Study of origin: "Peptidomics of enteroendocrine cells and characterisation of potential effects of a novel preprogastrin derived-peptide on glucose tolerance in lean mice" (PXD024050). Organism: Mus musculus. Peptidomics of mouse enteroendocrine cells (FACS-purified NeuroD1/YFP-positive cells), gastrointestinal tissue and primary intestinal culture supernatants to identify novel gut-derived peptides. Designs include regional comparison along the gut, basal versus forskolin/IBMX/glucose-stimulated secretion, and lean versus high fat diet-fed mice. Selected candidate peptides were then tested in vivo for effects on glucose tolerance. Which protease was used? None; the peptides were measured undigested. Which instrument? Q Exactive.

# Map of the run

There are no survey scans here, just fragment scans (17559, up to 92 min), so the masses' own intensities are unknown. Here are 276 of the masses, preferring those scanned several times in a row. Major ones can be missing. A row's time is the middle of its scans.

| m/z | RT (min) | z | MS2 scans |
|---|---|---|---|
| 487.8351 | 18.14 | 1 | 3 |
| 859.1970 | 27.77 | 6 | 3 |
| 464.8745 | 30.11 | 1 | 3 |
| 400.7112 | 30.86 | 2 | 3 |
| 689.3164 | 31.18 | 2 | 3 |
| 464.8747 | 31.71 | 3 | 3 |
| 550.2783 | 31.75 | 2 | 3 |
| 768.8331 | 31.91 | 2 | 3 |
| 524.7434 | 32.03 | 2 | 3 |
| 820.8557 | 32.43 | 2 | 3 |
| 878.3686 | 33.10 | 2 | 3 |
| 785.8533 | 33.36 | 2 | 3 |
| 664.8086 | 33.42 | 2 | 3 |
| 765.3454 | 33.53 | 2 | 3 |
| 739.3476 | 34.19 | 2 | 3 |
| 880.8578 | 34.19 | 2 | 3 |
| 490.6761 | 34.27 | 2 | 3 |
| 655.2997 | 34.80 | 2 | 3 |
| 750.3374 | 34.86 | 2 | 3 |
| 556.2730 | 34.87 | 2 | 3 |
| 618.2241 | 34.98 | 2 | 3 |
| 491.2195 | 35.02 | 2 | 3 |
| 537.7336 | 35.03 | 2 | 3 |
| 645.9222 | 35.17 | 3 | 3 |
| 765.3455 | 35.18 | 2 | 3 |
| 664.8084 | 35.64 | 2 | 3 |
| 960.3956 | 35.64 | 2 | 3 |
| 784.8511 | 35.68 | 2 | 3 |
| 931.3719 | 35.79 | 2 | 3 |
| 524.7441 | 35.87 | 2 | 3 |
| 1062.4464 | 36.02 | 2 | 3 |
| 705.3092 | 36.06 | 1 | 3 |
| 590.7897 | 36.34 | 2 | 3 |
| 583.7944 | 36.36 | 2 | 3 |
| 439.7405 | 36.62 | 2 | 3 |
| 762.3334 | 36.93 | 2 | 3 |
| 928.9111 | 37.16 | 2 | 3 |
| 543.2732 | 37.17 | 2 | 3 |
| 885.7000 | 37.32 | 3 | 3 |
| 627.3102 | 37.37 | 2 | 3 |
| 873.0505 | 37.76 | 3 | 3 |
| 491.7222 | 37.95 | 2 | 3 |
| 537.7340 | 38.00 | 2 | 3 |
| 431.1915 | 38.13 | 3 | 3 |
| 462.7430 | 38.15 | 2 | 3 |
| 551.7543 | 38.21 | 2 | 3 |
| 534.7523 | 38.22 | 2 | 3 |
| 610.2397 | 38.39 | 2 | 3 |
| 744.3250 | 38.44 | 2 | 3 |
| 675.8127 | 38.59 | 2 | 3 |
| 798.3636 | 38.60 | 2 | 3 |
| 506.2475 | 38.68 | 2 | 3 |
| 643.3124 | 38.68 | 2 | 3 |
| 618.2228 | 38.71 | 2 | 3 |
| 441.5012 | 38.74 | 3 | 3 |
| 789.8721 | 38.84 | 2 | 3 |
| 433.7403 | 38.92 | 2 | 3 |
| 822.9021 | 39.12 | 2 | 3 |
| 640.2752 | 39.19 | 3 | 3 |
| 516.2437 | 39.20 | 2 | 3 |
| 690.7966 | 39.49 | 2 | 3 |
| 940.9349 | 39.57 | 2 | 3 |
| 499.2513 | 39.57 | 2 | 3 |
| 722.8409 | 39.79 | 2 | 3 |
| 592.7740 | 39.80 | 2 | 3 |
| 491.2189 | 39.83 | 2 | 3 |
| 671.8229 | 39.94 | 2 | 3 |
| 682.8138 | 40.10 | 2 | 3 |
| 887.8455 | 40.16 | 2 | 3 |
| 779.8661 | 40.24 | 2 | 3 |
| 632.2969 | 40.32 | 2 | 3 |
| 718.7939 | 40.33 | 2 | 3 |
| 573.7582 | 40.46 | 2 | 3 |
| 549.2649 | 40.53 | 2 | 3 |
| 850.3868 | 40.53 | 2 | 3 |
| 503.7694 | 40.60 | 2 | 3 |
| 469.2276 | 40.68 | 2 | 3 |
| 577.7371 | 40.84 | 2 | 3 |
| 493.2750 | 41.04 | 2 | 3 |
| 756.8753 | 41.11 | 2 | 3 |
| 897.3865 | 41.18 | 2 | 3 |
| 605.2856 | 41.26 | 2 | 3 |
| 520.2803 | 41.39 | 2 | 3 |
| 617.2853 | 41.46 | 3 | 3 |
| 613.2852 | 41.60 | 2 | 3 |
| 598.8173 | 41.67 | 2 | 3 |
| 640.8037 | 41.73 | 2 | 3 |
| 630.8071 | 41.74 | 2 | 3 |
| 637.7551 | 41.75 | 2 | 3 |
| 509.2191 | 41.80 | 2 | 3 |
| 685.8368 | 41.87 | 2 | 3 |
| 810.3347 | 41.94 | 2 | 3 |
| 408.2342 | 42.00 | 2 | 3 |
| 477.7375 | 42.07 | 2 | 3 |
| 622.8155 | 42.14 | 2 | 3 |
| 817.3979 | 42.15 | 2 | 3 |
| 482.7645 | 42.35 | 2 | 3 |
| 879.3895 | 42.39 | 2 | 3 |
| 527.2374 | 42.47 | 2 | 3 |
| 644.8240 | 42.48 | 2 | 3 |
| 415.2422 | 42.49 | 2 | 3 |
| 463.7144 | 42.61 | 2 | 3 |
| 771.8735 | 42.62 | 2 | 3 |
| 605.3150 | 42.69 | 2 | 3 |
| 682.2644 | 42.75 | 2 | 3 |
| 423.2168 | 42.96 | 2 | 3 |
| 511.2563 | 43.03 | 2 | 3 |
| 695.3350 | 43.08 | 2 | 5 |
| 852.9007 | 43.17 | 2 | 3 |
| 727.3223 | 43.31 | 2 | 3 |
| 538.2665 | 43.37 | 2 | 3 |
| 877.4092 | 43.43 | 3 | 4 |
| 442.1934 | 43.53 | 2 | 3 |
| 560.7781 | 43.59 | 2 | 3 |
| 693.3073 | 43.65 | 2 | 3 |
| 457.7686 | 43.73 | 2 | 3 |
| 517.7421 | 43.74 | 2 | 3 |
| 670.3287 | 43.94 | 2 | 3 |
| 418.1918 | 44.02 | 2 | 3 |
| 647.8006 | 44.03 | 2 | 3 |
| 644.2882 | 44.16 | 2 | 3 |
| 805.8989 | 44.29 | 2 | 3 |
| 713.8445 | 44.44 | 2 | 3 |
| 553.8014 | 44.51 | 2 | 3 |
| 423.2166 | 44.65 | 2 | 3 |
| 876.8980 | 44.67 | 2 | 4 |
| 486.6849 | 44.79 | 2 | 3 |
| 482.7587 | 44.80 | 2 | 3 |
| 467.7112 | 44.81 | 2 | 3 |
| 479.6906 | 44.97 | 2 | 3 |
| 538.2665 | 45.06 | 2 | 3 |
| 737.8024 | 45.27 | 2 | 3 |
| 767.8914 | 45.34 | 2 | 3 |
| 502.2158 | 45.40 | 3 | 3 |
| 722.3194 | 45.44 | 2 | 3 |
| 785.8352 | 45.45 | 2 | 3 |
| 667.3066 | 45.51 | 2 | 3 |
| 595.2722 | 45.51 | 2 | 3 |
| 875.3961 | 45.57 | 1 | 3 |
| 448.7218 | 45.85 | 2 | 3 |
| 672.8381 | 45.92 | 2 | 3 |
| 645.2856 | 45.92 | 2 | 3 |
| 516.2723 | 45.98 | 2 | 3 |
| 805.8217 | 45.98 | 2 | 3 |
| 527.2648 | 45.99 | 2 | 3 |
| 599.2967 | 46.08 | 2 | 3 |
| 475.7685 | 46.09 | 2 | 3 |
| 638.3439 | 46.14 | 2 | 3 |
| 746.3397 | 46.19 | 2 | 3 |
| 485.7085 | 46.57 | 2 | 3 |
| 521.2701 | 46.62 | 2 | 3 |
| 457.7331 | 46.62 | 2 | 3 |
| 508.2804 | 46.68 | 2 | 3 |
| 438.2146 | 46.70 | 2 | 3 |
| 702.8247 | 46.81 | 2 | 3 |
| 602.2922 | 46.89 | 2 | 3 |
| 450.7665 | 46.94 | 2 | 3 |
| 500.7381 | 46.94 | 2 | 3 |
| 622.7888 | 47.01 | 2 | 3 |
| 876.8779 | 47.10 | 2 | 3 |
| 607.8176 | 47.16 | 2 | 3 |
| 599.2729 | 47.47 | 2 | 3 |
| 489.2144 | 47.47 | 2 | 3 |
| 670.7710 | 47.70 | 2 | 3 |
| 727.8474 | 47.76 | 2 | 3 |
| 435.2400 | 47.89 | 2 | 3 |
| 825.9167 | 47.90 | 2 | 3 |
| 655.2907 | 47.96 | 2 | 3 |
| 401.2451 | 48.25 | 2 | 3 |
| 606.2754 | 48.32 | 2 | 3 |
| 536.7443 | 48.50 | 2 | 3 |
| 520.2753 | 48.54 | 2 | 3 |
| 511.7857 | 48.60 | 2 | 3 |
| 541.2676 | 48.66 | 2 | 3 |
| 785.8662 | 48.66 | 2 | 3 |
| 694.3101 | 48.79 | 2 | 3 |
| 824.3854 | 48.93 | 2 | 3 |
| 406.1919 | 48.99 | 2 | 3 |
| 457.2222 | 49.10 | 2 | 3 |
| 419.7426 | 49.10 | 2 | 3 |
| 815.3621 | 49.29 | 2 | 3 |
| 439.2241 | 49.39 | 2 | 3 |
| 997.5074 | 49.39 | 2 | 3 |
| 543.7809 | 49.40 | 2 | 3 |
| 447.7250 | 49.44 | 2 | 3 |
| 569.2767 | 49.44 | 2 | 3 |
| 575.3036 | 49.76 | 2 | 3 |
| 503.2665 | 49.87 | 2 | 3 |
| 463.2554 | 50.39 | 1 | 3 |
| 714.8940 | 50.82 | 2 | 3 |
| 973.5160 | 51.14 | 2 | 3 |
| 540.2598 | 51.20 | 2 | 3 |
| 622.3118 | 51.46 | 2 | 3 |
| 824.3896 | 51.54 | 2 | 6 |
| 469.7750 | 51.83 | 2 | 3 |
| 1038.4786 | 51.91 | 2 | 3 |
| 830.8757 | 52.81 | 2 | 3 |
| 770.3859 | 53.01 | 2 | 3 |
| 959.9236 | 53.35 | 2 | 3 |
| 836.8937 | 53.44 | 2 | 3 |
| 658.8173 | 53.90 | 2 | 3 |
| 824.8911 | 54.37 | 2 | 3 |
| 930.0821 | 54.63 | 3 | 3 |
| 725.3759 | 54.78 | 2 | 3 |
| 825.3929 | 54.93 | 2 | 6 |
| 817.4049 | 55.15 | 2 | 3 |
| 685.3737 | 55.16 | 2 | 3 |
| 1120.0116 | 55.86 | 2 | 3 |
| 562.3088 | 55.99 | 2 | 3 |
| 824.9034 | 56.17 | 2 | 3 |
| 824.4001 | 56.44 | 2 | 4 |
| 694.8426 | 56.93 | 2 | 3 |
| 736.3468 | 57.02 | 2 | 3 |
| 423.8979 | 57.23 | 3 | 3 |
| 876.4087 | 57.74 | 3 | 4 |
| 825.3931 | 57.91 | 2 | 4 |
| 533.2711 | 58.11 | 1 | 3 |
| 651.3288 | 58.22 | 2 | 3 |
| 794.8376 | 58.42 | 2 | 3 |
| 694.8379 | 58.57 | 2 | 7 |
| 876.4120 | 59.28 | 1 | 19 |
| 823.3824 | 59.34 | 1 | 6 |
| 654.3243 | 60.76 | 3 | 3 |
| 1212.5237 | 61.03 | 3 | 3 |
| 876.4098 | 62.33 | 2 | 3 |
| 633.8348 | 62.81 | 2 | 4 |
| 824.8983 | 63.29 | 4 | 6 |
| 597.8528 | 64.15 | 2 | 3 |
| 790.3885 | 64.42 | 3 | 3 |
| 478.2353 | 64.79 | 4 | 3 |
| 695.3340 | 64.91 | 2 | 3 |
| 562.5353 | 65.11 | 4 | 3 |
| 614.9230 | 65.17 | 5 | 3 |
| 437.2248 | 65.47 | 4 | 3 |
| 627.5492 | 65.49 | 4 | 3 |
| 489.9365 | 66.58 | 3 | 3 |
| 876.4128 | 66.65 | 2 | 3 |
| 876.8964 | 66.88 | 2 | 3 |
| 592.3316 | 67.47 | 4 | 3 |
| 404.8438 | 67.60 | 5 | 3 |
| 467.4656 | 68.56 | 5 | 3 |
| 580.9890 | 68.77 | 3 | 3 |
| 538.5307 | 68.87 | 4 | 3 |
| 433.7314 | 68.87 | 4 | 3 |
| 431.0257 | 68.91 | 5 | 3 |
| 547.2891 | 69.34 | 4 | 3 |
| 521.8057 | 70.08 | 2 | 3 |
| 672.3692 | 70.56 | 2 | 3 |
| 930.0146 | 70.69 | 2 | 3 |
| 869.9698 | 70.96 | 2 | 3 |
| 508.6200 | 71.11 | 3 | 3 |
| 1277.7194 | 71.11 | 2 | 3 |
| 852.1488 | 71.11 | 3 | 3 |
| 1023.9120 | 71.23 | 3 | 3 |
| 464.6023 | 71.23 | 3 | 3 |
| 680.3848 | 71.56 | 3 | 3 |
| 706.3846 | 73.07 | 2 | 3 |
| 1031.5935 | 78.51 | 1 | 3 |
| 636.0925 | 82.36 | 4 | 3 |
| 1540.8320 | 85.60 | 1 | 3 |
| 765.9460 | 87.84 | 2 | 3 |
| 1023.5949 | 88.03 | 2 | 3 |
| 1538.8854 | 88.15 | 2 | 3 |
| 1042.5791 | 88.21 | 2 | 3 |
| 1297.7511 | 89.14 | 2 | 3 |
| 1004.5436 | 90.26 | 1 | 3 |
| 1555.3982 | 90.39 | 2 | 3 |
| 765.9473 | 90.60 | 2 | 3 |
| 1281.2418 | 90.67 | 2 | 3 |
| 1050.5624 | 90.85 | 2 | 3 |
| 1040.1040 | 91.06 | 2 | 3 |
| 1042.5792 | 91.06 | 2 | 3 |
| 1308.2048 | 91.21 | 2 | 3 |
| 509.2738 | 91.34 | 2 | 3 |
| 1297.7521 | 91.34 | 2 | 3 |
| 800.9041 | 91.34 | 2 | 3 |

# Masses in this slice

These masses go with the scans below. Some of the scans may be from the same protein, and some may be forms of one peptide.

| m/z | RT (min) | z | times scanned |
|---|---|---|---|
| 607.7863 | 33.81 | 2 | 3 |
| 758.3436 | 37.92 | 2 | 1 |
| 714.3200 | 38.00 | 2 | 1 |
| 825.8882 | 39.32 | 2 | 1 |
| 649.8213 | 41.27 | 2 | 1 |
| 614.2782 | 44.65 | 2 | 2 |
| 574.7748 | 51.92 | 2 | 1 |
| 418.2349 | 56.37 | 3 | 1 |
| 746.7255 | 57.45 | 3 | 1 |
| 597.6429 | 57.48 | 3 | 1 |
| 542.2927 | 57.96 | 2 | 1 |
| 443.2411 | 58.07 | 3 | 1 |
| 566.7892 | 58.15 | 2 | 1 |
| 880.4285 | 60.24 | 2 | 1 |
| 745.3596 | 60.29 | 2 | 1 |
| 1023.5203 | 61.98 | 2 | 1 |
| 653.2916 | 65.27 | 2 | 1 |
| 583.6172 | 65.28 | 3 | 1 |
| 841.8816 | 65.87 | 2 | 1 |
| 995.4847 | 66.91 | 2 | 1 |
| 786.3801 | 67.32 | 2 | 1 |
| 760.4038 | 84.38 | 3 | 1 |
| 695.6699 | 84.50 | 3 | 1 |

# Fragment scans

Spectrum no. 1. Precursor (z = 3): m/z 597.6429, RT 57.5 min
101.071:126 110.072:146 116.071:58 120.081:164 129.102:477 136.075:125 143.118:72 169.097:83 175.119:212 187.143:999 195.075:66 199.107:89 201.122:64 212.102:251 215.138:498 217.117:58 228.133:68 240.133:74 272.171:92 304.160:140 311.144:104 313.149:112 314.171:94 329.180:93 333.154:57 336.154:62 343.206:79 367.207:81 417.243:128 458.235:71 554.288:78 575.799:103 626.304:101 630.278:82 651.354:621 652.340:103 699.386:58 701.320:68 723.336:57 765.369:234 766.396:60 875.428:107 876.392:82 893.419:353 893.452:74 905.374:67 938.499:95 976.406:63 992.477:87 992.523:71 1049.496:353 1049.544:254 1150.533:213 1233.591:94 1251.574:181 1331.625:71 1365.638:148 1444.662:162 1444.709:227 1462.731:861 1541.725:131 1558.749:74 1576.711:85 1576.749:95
Peaks accounted for:
175.12,y1 +R
304.16,y2 +E
417.24,y3 +I
651.35,y5 +PH
893.45,y7 +QN
992.52,y8 +V
1049.54,y9 +G
575.80,y10 2+ +T
1462.73,y13 +PNT
215.14,b2 +TL
329.18,b3 +N
187.14,a2
212.10,internal NP
228.13,internal LN
313.15,internal PNT
101.07,imm. Q
110.07,imm. H
Likeliest peptide: TLNPNTTGVQNPHIER [99%]

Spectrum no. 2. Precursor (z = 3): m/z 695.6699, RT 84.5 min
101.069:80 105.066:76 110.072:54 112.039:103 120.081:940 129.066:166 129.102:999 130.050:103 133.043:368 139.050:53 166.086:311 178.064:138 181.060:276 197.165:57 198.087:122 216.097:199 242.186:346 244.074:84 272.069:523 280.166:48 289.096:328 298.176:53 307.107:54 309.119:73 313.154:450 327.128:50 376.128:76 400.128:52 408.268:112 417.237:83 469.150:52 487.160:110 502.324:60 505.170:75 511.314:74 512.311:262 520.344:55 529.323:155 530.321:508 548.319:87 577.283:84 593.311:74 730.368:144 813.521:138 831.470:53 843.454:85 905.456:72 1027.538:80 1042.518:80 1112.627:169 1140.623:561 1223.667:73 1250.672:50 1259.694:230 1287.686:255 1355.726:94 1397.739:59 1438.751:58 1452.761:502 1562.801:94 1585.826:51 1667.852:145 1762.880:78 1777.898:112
Peaks accounted for:
166.09,y1 +F
313.15,y2 +F
905.46,y7
1042.52,y8 +H
1355.73,y11 +SLL
1452.76,y12 +P
1667.85,y14 +SQ
130.05,b1 +(ac)-S
505.17,b4 +C(cam)QS
1777.90,y15-H2O
272.07,b2-H2O
400.13,b3-H2O
487.16,b4-H2O
280.17,internal PSL-H2O
298.18,internal PSL
376.13,internal C(cam)QS
548.32,internal PSLLH
101.07,imm. Q
110.07,imm. H
120.08,imm. F
133.04,imm. C(cam)
Likeliest peptide: (ac)-SC(cam)QSQPSLLHKYMGIFF [99%]

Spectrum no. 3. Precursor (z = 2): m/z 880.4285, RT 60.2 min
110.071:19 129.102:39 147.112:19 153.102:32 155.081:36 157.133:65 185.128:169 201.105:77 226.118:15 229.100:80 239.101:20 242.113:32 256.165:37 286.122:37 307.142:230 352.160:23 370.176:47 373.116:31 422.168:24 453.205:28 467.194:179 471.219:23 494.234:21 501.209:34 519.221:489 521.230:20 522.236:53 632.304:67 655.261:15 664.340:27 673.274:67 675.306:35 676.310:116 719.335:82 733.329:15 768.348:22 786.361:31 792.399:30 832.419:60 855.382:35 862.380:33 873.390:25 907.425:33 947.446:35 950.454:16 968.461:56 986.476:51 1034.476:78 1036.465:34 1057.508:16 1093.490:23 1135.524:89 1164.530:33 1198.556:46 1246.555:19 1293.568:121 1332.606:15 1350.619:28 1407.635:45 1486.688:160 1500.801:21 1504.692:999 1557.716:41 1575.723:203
Peaks accounted for:
147.11,y1 +K
307.14,y2 +C(cam)
422.17,y3 +D
519.22,y4 +P
632.30,y5 +L
719.34,y6 +S
832.42,y7 +L
947.45,y8 +D
1034.48,y9 +S
1135.52,y10 +T
1350.62,y12 +SQ
1407.64,y13 +G
1504.69,y14 +P
1575.72,y15 +A
185.13,b2 +AL
256.17,b3 +A
129.10,y1-H2O
501.21,y4-H2O
1246.56,y11-NH3
1332.61,y12-H2O
1486.69,y14-H2O
1557.72,y15-H2O
157.13,a2
155.08,internal PG
226.12,internal APG
242.11,internal PGS
373.12,internal PDC(cam)
471.22,internal PGSQT
Likeliest peptide: ALAPGSQTSDLSLPDC(cam)K [99%]
Further peaks fit a co-eluting peptide: HVQEGLQDEGAEPMGY [z=2] - y2 239.10, y4 467.19, b4 494.23, b6 664.34, b7 792.40, b8 907.43, b9 1036.47, b10 1093.49, b11 1164.53, b12 1293.57

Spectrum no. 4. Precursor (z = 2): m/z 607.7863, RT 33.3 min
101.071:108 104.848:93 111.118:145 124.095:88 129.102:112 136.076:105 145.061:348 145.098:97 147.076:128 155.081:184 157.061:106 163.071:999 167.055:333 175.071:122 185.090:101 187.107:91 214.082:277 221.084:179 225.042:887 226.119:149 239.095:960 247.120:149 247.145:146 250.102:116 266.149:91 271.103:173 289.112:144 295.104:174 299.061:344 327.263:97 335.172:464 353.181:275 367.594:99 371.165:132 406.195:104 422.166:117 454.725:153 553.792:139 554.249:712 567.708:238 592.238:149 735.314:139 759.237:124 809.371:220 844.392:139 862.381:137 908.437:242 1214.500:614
Peaks accounted for:
163.07,y2 +SG
250.10,y3 +S
406.20,y5 +VG
862.38,y10
155.08,b2 +PG
353.18,b4 +PT
809.37,b9
908.44,b10 +V
145.06,y2-H2O
289.11,y4-H2O
844.39,y10-H2O
335.17,b4-H2O
Likeliest peptide: PGPTPSGTNVGSSG [90%]

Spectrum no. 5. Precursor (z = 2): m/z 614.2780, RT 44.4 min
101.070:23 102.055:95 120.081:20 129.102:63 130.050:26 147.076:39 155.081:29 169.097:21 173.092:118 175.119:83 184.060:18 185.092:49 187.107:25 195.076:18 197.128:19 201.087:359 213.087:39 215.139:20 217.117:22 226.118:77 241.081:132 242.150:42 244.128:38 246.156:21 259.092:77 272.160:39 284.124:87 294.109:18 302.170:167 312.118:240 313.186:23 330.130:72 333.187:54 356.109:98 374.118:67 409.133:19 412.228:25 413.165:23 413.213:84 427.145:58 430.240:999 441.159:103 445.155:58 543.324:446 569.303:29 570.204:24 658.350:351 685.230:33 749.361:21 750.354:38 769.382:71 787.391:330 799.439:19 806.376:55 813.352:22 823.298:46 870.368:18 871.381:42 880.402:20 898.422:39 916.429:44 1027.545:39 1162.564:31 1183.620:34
Peaks accounted for:
175.12,y1 +R
246.16,y2 +A
333.19,y3 +S
430.24,y4 +P
543.32,y5 +L
658.35,y6 +D
787.39,y7 +E
916.43,y8 +E
241.08,b2 +(pyro)-QE
312.12,b3 +A
441.16,b4 +E
570.20,b5 +E
685.23,b6 +D
412.23,y4-H2O
413.21,y4-NH3
769.38,y7-H2O
898.42,y8-H2O
294.11,b3-H2O
213.09,a2
284.12,a3
413.17,a4
173.09,internal EA-CO
185.09,internal PS
201.09,internal EA
259.09,internal EE
330.13,internal EAE
356.11,internal EED-H2O
374.12,internal EED
445.16,internal AEED
101.07,imm. Q
102.06,imm. E
Likeliest peptide: (pyro)-QEAEEDLPSAR [99%]

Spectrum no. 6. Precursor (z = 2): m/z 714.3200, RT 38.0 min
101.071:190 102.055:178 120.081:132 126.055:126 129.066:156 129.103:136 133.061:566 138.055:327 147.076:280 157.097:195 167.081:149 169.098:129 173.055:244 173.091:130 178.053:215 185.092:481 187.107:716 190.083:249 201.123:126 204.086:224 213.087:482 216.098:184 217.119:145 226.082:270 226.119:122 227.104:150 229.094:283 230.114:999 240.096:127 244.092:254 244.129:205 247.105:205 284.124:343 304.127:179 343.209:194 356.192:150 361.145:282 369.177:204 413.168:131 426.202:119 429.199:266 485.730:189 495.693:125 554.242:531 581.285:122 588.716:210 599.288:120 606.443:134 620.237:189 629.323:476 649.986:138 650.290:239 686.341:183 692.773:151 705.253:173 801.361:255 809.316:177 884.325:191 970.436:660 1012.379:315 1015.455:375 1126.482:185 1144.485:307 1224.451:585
Peaks accounted for:
343.21,y3 +APR
686.34,y6 +VED
801.36,y7 +D
1015.46,y9 +DV
213.09,b2 +DP
284.12,b3 +A
413.17,b4 +E
1126.48,y10-H2O
185.09,a2
102.06,imm. E
Likeliest peptide: DPAEDVDVEDAPR [95%]

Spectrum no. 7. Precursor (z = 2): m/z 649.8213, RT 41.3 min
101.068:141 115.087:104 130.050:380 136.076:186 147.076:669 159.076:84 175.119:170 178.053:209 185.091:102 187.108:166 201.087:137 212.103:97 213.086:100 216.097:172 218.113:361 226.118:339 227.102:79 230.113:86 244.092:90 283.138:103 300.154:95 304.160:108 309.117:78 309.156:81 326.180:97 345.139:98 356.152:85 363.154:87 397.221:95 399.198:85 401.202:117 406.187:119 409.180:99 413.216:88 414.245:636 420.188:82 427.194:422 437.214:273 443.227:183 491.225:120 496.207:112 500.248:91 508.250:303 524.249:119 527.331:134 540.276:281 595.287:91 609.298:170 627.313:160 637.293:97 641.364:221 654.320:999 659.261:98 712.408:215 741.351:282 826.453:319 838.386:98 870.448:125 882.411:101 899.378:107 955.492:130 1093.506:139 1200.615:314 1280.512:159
Peaks accounted for:
147.08,y1 +Q
218.11,y2 +A
443.23,y4 +PQ
500.25,y5 +G
654.32,y7 +PG
741.35,y8 +S
159.08,b2 +TG
216.10,b3 +G
130.05,y1-NH3
201.09,y2-NH3
637.29,y7-NH3
356.15,b5-H2O
427.19,b6-H2O
540.28,b7-H2O
627.31,b8-H2O
212.10,internal PGG
230.11,internal TGA
283.14,internal GPQ
309.16,internal PGGP
437.21,internal PGGPQ
508.25,internal PGGPQA
Likeliest peptide: TGGTGALSPGGPQAQ [99%]

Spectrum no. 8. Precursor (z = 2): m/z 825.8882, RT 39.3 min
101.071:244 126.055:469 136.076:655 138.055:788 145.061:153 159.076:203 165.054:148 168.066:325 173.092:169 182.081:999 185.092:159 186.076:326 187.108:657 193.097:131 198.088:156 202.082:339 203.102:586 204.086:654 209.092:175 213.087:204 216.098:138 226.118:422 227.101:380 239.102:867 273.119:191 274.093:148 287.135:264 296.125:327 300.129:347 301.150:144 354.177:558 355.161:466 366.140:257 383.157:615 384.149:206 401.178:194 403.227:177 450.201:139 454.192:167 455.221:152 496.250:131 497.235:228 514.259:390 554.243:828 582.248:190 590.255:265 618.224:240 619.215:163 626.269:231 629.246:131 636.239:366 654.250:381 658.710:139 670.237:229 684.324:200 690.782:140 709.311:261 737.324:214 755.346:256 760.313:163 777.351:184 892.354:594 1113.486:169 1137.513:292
Peaks accounted for:
182.08,y1 +Y
239.10,y2 +G
296.13,y3 +G
383.16,y4 +S
454.19,y5 +A
582.25,y7 +GA
1137.51,y12
514.26,b5
496.25,b5-H2O
497.24,b5-NH3
198.09,internal ASG-H2O
202.08,internal SGG
216.10,internal ASG
273.12,internal TNG
287.14,internal GAAS
300.13,internal NGQ
301.15,internal TGAA
354.18,internal QPQ
401.18,internal TNGQ
455.22,internal PQQT
101.07,imm. Q
136.08,imm. Y
Likeliest peptide: ITNGQPQQTTGAASGGY [90%]

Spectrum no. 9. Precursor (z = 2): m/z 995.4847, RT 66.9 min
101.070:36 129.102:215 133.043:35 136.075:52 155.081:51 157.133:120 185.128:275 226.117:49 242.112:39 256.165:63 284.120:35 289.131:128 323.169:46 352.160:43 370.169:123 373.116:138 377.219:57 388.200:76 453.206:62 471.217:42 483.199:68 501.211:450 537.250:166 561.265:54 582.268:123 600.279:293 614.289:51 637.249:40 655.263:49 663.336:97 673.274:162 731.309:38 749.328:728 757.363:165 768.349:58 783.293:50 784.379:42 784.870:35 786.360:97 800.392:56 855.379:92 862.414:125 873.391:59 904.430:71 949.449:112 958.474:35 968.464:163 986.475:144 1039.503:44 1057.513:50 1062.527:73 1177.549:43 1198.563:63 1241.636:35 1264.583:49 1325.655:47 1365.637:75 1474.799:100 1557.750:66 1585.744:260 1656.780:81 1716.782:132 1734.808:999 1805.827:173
Compared with scan 3, this peptide measures about 230.11 Da heavier. The peaks in common include scan 3's b2 and b3. Moved by the same mass: that scan's y1 to 377.22 (y3 here), y2 to 537.25 (y4 here), y4 to 749.33 (y6 here), y5 to 862.41 (y7 here), y6 to 949.45 (y8 here).
Peaks accounted for:
377.22,y3 +KVM
537.25,y4 +C(cam)
749.33,y6 +PD
862.41,y7 +L
949.45,y8 +S
1062.53,y9 +L
1177.55,y10 +D
1264.58,y11 +S
1365.64,y12 +T
1734.81,y16
1805.83,y17 +A
185.13,b2 +AL
256.17,b3 +A
1241.64,b13
731.31,y6-H2O
1716.78,y16-H2O
157.13,a2
986.48,precursor-H2O 2+
155.08,internal PG
226.12,internal APG
242.11,internal PGS
289.13,internal C(cam)K
370.17,internal PGSQ
373.12,internal PDC(cam)
388.20,internal C(cam)KV
471.22,internal PGSQT
501.21,internal PDC(cam)K
600.28,internal PDC(cam)KV
101.07,imm. Q
133.04,imm. C(cam)
Likeliest peptide: ALAPGSQTSDLSLPDC(cam)KVM [99%]

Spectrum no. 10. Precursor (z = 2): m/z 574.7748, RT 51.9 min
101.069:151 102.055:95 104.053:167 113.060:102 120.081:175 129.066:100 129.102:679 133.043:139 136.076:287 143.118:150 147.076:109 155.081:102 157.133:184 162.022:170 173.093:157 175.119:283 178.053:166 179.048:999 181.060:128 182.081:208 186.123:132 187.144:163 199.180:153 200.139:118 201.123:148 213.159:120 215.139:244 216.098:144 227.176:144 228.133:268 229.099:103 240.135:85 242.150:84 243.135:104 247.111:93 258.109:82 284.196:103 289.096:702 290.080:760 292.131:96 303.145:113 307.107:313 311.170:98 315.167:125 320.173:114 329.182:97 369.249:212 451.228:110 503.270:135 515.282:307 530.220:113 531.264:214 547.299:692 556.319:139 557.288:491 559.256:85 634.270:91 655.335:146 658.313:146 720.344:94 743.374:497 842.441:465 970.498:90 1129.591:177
Peaks accounted for:
179.05,y1 +C(cam)
307.11,y2 +Q
634.27,y5 +PMV
515.28,b5
743.37,b7 +PM
842.44,b8 +V
970.50,b9 +Q
289.10,y2-H2O
290.08,y2-NH3
157.13,a2
104.05,imm. M
133.04,imm. C(cam)
Likeliest peptide: LAKSDPMVQC(cam) [85%] or another sequence or form [15%]

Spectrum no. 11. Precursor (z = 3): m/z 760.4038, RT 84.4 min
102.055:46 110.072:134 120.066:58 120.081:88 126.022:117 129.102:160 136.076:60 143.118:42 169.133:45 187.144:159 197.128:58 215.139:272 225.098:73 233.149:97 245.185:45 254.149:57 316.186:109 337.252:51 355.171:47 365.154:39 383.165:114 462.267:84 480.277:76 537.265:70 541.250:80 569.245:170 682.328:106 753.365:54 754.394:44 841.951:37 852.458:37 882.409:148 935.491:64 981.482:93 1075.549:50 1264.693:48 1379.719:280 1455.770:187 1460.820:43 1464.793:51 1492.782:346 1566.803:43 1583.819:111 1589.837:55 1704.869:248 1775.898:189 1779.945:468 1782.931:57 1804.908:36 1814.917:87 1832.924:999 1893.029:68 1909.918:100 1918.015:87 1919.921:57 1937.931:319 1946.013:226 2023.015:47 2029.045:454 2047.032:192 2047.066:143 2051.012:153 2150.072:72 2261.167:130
Peaks accounted for:
120.07,y1 +T
233.15,y2 +L
383.17,b4
569.25,b5 +W
682.33,b6 +L
753.37,b7 +A
882.41,b8 +E
981.48,b9 +V
1379.72,b12 +IER
1492.78,b13 +I
1589.84,b14 +P
1704.87,b15 +D
1775.90,b16 +A
1832.92,b17 +G
1946.01,b18 +I
2047.07,b19 +T
102.06,y1-H2O
215.14,y2-H2O
316.19,y3-H2O
365.15,b4-H2O
1814.92,b17-H2O
2029.05,b19-H2O
355.17,a4
541.25,a5
1464.79,a13
1918.02,a18
754.39,precursor-H2O 3+
110.07,imm. H
Likeliest peptide: SGTHWLAEVIERIPDAGITLT [99%]

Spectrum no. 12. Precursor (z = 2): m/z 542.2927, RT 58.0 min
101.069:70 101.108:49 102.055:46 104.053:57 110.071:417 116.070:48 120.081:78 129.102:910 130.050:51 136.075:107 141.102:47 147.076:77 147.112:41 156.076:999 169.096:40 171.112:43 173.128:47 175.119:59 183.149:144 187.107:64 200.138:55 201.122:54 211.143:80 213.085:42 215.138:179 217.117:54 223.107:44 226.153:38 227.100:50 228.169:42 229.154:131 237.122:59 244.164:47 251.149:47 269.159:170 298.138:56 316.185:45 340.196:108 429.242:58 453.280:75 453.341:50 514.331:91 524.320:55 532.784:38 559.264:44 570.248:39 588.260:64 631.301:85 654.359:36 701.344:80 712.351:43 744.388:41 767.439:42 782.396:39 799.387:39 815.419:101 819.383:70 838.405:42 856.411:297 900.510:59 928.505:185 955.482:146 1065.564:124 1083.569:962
Peaks accounted for:
156.08,y1 +H
269.16,y2 +L
340.20,y3 +A
453.28,y4 +I
712.35,y7 +SGD
799.39,y8 +S
856.41,y9 +G
955.48,y10 +V
228.17,b2 +KV
631.30,b7
744.39,b8 +I
815.42,b9 +A
928.51,b10 +L
251.15,y2-H2O
838.41,y9-H2O
211.14,b2-NH3
101.11,a1
900.51,a10
1083.57,precursor
110.07,imm. H
Likeliest peptide: KVGSSGDIALH [99%]

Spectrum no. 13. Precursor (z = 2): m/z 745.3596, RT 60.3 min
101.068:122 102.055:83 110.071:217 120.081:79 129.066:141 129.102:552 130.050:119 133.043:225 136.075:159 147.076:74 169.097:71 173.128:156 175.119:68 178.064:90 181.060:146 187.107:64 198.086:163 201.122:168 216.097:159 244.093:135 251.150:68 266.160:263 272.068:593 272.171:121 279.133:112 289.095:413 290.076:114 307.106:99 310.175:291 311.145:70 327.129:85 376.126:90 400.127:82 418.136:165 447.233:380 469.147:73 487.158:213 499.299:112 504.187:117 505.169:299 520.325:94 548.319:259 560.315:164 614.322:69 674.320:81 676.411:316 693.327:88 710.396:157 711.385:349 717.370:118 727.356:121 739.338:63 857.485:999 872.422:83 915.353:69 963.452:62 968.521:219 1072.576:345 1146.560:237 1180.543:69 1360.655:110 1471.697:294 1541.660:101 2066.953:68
Compared with scan 2, this peptide measures about 595.28 Da lighter. The peaks in common include that scan's b1 and b4. Shifted by that mass: scan 2's y7 to 310.18 (y2 here), y8 to 447.23 (y3 here), y12 to 857.49 (y7 here), y14 to 1072.58 (y9 here).
Peaks accounted for:
310.18,y2 +KY
447.23,y3 +H
560.32,y4 +L
857.49,y7 +PSL
1072.58,y9 +SQ
1360.66,y11 +C(cam)Q
130.05,b1 +(ac)-S
290.08,b2 +C(cam)
418.14,b3 +Q
505.17,b4 +S
1180.54,b10
968.52,y8-NH3
272.07,b2-H2O
400.13,b3-H2O
487.16,b4-H2O
102.06,a1
173.13,internal SL-CO
198.09,internal QS-H2O
201.12,internal SL
216.10,internal QS
251.15,internal LH
266.16,internal HK
289.10,internal C(cam)Q
376.13,internal C(cam)QS
504.19,internal C(cam)QSQ
548.32,internal PSLLH
676.41,internal PSLLHK
110.07,imm. H
133.04,imm. C(cam)
136.08,imm. Y
Likeliest peptide: (ac)-SC(cam)QSQPSLLHKY [99%]

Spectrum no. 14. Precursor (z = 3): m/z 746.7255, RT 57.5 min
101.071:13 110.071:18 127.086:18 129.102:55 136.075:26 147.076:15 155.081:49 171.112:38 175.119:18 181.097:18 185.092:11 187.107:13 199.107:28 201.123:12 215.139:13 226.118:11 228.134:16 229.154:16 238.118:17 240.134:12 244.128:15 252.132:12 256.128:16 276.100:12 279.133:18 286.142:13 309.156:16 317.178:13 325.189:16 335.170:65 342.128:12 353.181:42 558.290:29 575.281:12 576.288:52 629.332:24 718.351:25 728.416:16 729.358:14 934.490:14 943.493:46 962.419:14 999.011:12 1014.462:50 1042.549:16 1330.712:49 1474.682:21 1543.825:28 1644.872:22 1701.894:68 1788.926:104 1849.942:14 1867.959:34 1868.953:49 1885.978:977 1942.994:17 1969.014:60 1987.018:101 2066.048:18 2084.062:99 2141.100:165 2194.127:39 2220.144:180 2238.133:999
Compared with scan 4, this peptide measures about 1023.60 Da heavier. Shared peaks include scan 4's b2 and b4. Moved by the same mass: that scan's y10 to 1885.98 (y20 here).
Peaks accounted for:
175.12,y1 +R
1330.71,y14
1543.83,y16 +NV
1644.87,y17 +T
1701.89,y18 +G
1788.93,y19 +S
1885.98,y20 +P
943.49,y20 2+
1987.02,y21 +T
2084.06,y22 +P
1042.55,y22 2+
2141.10,y23 +G
155.08,b2 +PG
252.13,b3 +P
353.18,b4 +T
1867.96,y20-H2O
1868.95,y20-NH3
934.49,y20-H2O 2+
1969.01,y21-H2O
335.17,b4-H2O
127.09,a2
325.19,a4
171.11,internal AV
181.10,internal PT-H2O
185.09,internal PS
199.11,internal PT
226.12,internal VGS-H2O
238.12,internal GPT-H2O
244.13,internal VGS
256.13,internal GPT
Likeliest peptide: PGPTPSGTNVGSSGRSPSKAVAAR [90%]

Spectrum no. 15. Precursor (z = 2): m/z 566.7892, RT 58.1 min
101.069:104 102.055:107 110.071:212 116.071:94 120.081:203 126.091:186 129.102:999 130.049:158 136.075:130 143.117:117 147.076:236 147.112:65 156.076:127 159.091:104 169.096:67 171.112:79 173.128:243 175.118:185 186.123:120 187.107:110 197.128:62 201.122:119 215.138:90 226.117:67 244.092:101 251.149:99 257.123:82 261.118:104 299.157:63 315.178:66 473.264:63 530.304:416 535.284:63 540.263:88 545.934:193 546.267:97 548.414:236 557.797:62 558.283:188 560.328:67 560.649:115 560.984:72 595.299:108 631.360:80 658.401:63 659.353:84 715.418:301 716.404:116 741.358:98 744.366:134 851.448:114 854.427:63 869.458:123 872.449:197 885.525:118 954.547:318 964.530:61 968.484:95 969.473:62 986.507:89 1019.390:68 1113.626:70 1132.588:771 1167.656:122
Peaks accounted for:
147.08,y1 +Q
261.12,y2 +N
186.12,b2 +KG
558.28,b6
744.37,b7 +W
872.45,b8 +K
986.51,b9 +N
130.05,y1-NH3
244.09,y2-NH3
169.10,b2-NH3
968.48,b9-H2O
969.47,b9-NH3
159.09,imm. W
Likeliest peptide: KGISGDWKNQ [99%]

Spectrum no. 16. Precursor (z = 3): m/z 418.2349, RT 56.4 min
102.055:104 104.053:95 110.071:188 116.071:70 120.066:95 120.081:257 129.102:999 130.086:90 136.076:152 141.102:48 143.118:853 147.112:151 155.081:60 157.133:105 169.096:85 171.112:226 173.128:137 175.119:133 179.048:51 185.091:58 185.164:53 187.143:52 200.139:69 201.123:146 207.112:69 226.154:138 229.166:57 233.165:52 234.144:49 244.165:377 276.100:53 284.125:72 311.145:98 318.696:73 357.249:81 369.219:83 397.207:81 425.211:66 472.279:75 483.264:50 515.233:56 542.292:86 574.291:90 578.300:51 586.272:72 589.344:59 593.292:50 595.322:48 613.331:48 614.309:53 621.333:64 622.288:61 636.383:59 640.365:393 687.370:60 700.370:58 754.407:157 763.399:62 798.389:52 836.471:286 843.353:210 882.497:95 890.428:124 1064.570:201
Peaks accounted for:
147.11,y1 +K
244.17,y2 +P
357.25,y3 +L
472.28,y4 +D
640.37,y6 +PA
754.41,y7 +N
882.50,y8 +K
171.11,b2 +AV
613.33,b6
129.10,y1-H2O
130.09,y1-NH3
226.15,y2-H2O
1064.57,y10-H2O
595.32,b6-H2O
143.12,a2
284.13,internal PAD
397.21,internal PADL
102.06,imm. E
Likeliest peptide: AVEAKNPADLPK [99%]

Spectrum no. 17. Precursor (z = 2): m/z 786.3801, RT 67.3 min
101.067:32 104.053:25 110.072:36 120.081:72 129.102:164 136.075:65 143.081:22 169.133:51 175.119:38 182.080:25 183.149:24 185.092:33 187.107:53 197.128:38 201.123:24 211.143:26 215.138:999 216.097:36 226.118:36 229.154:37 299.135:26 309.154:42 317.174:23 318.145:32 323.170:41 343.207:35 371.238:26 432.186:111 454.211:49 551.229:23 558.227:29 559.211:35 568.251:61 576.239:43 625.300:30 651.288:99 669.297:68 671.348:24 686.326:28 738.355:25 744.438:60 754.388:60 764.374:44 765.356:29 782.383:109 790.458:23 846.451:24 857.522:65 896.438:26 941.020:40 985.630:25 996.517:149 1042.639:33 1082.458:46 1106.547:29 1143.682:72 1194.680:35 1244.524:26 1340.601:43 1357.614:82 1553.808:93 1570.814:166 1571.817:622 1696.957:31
Peaks accounted for:
215.14,y2 +PV
996.52,y9
299.14,b4
576.24,b6 +YN
1244.52,b12
1357.61,b13 +L
197.13,y2-H2O
558.23,b6-H2O
559.21,b6-NH3
1340.60,b13-NH3
309.15,internal NPP
318.15,internal PGY
323.17,internal PPQ
432.19,internal PGYN
454.21,internal PPQM
568.25,internal PPQMN
669.30,internal PPQMNT
104.05,imm. M
136.08,imm. Y
Likeliest peptide: GSPGYNPPQMNTLPV [90%]

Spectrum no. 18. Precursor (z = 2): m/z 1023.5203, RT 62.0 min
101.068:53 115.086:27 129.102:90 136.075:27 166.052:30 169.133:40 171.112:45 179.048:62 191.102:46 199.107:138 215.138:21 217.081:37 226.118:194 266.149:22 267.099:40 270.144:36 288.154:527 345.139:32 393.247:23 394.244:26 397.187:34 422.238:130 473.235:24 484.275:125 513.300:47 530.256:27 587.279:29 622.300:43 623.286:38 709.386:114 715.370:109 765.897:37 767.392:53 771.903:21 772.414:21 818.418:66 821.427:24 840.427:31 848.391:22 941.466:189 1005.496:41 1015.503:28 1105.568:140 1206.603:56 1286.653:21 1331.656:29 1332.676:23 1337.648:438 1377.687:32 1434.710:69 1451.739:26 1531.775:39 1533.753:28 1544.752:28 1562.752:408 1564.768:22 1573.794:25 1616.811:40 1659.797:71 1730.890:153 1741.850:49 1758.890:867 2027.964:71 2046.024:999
Peaks accounted for:
191.10,y2 +TA
288.15,y3 +P
484.28,y5 +PV
709.39,y7 +PQ
840.43,y8 +M
1105.57,y11 +PPA
1331.66,y13 +PE
1573.79,y16 +GGK
217.08,b2 +SE
345.14,b3 +Q
473.24,b4 +K
530.26,b5 +G
587.28,b6 +G
715.37,b7 +K
941.47,b9 +PE
1206.60,b12 +PPA
1337.65,b13 +M
1434.71,b14 +P
1562.75,b15 +Q
1659.80,b16 +P
1758.89,b17 +V
270.14,y3-H2O
1544.75,b15-H2O
1741.85,b17-NH3
1730.89,a17
2046.02,precursor
171.11,internal PT-CO
199.11,internal PT
226.12,internal PQ
266.15,internal PPA
397.19,internal PPAM
422.24,internal PQPV
622.30,internal PPAMPQ
623.29,internal PEPPAM
Likeliest peptide: SEQKGGKPEPPAMPQPVPTA [99%]

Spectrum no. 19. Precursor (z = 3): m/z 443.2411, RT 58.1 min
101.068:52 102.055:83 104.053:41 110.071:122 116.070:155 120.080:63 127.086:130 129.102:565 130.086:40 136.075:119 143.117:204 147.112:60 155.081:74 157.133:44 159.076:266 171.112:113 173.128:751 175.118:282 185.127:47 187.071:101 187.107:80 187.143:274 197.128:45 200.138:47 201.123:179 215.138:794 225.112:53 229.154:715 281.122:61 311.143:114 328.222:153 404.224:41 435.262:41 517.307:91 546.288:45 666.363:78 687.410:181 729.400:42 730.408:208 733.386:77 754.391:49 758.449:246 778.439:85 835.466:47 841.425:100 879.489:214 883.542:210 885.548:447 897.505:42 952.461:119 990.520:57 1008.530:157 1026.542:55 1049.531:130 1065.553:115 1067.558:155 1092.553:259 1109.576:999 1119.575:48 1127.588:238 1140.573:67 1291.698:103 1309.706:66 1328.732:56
Peaks accounted for: -
Likeliest peptide: unidentified

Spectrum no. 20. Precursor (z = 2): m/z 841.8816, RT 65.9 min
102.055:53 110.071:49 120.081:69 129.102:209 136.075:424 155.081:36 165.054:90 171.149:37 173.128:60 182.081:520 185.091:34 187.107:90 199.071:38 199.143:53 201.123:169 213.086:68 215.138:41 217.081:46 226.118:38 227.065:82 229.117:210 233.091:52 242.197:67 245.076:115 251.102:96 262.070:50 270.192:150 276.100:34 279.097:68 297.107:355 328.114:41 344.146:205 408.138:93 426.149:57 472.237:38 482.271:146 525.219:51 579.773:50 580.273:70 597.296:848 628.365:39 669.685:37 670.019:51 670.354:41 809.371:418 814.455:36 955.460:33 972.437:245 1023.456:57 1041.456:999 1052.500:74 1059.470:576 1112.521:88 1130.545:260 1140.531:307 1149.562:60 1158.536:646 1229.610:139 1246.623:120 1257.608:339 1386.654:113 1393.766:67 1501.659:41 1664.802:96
Peaks accounted for:
182.08,y1 +Y
297.11,y2 +D
426.15,y3 +E
525.22,y4 +V
270.19,b2 +RI
482.27,b4 +PD
597.30,b5 +D
809.37,b7 +PD
972.44,b8 +Y
1059.47,b9 +S
1158.54,b10 +V
579.77,b10 2+
1257.61,b11 +V
1386.65,b12 +E
279.10,y2-H2O
408.14,y3-H2O
580.27,b5-NH3
1041.46,b9-H2O
1140.53,b10-H2O
242.20,a2
1130.55,a10
1229.61,a11
171.15,internal VV-CO
185.09,internal PD-CO
187.11,internal SV
199.14,internal VV
201.12,internal VE-CO
213.09,internal PD
217.08,internal ED-CO
227.07,internal ED-H2O
229.12,internal VE
233.09,internal YS-H2O
245.08,internal ED
251.10,internal YS
328.11,internal PDD
344.15,internal VED
102.06,imm. E
136.08,imm. Y
Likeliest peptide: RIPDDPDYSVVEDY [99%]

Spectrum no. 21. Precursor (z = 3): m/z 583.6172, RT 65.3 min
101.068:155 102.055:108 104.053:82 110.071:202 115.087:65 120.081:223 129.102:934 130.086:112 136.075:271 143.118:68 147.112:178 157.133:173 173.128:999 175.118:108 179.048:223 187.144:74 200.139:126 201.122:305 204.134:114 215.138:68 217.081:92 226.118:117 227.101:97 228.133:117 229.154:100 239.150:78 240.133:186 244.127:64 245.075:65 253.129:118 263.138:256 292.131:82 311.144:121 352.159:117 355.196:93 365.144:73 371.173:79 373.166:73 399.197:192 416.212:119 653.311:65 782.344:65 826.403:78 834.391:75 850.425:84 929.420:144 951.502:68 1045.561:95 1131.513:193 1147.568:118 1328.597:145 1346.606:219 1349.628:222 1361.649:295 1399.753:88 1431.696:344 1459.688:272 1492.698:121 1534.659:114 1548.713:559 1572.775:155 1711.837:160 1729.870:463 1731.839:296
Peaks accounted for:
147.11,y1 +K
653.31,y5
929.42,y7 +FE
1349.63,y10 +YEK
1548.71,y12 +AQ
201.12,b2 +TV
129.10,y1-H2O
130.09,y1-NH3
229.15,y2-NH3
173.13,a2
102.06,imm. E
120.08,imm. F
136.08,imm. Y
Likeliest peptide: TVAQYEKFEEDYVK [90%]

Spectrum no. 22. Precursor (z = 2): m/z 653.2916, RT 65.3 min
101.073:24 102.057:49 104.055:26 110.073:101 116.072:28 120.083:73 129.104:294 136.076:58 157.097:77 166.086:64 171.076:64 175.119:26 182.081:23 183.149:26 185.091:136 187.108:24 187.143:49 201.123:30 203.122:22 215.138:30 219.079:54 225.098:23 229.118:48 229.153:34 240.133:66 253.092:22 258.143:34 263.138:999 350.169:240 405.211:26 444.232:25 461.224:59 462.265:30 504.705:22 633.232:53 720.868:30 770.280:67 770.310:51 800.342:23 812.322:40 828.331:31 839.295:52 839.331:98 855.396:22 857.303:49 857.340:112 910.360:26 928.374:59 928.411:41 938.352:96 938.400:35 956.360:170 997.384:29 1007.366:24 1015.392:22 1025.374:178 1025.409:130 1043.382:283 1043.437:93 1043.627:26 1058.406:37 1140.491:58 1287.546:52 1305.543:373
Peaks accounted for:
166.09,y1 +F
263.14,y2 +P
350.17,y3 +S
258.14,b2 +KE
770.31,b6
857.34,b7 +S
1043.44,b9 +VS
1140.49,b10 +P
240.13,b2-H2O
839.33,b7-H2O
938.40,b8-H2O
120.08,imm. F
Likeliest peptide: KEEMDHSVSPF [99%]

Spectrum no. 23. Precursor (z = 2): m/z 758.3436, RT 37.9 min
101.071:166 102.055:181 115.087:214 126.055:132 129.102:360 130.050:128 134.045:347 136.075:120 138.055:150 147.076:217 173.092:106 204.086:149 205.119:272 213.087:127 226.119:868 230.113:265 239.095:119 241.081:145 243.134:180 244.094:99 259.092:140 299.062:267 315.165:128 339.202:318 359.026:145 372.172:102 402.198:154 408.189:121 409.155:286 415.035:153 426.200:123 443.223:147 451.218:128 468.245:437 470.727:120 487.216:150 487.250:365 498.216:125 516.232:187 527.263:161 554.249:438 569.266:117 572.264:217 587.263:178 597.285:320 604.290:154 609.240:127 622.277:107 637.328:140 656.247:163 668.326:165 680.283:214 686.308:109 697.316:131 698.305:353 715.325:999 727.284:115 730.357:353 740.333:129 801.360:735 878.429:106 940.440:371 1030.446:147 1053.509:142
Peaks accounted for:
134.05,y1 +D
801.36,y7
516.23,b4
587.26,b5 +A
715.33,b6 +Q
940.44,b8 +PQ
470.73,b8 2+
1053.51,b9 +L
527.26,b9 2+
686.31,y6-H2O
498.22,b4-H2O
569.27,b5-H2O
697.32,b6-H2O
698.31,b6-NH3
315.17,internal KDA
339.20,internal PQL
443.22,internal KDAQ
468.25,internal PQLE
597.29,internal PQLEE
668.33,internal PQLEEA
101.07,imm. Q
102.06,imm. E
Likeliest peptide: (ac)-TEKDAQPQLEEAD [90%]

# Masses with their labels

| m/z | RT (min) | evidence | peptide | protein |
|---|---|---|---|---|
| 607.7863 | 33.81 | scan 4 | PGPTPSGTNVGSSG | Sec61b |
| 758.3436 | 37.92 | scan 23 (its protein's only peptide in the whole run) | (ac)-TEKDAQPQLEEAD | Arhgdib (rests on one peptide) |
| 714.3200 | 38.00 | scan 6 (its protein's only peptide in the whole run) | DPAEDVDVEDAPR | Nsd2 (rests on one peptide) |
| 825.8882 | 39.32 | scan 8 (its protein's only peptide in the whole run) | ITNGQPQQTTGAASGGY | Snap23 (rests on one peptide) |
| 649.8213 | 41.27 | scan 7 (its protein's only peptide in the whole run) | TGGTGALSPGGPQAQ | Emilin1 (rests on one peptide) |
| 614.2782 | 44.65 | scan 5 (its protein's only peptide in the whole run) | (pyro)-QEAEEDLPSAR | Reg1 (rests on one peptide) |
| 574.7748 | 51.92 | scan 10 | LAKSDPMVQC(cam) | Eef2 |
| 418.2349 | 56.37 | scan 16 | AVEAKNPADLPK | Eef2 |
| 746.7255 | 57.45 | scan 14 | PGPTPSGTNVGSSGRSPSKAVAAR | Sec61b |
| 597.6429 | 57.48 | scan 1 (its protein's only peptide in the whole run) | TLNPNTTGVQNPHIER | Map2k4 (rests on one peptide) |
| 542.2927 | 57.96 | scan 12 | KVGSSGDIALH | Lgals4 |
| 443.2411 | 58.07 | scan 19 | unassigned | - |
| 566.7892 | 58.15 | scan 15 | KGISGDWKNQ | Sult1d1 |
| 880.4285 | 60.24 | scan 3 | ALAPGSQTSDLSLPDC(cam)K | H2-K1 |
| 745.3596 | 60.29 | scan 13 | (ac)-SC(cam)QSQPSLLHKY | Sult6b2 |
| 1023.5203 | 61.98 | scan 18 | SEQKGGKPEPPAMPQPVPTA | Rps3 |
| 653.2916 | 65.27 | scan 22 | KEEMDHSVSPF | Sult1d1 |
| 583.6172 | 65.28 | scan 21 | TVAQYEKFEEDYVK | Sult1d1 |
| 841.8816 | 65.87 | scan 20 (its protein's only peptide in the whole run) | RIPDDPDYSVVEDY | Pstpip2 (rests on one peptide) |
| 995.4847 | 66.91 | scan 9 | ALAPGSQTSDLSLPDC(cam)KVM | H2-K1 |
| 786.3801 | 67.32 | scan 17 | GSPGYNPPQMNTLPV | Lgals4 |
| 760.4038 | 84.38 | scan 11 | SGTHWLAEVIERIPDAGITLT | Sult6b2 |
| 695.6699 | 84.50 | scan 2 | (ac)-SC(cam)QSQPSLLHKYMGIFF | Sult6b2 |

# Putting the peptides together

- Scans 2, 11 and 13: 3 peptides of Sulfotransferase (Sult6b2, B7ZWN4). These scans cover residues 2-18 and 48-68 of its 290 residues.
- Scans 3 and 9: 2 peptides of H-2 class I histocompatibility antigen, K-Q alpha chain (H2-K1, P14428). These scans cover residues 302-320 of its 328 residues.
- Scans 4 and 14: 2 peptides of Protein transport protein Sec61 subunit beta (Sec61b, Q9CQS8). These scans cover residues 2-25 of its 96 residues.
- Scans 10 and 16: 2 peptides of Elongation factor 2 (Eef2, P58252). These scans cover residues 508-519 and 527-536 of its 858 residues.
- Scans 12 and 17: 2 peptides of Galectin-4 (Lgals4, Q8K419). These scans cover residues 171-185 and 230-240 of its 326 residues.
- Scans 15, 21 and 22: 3 peptides of Sulfotransferase 1 family member D1 (Sult1d1, Q3UZZ6). These scans cover residues 245-255, 258-267 and 269-282 of its 295 residues.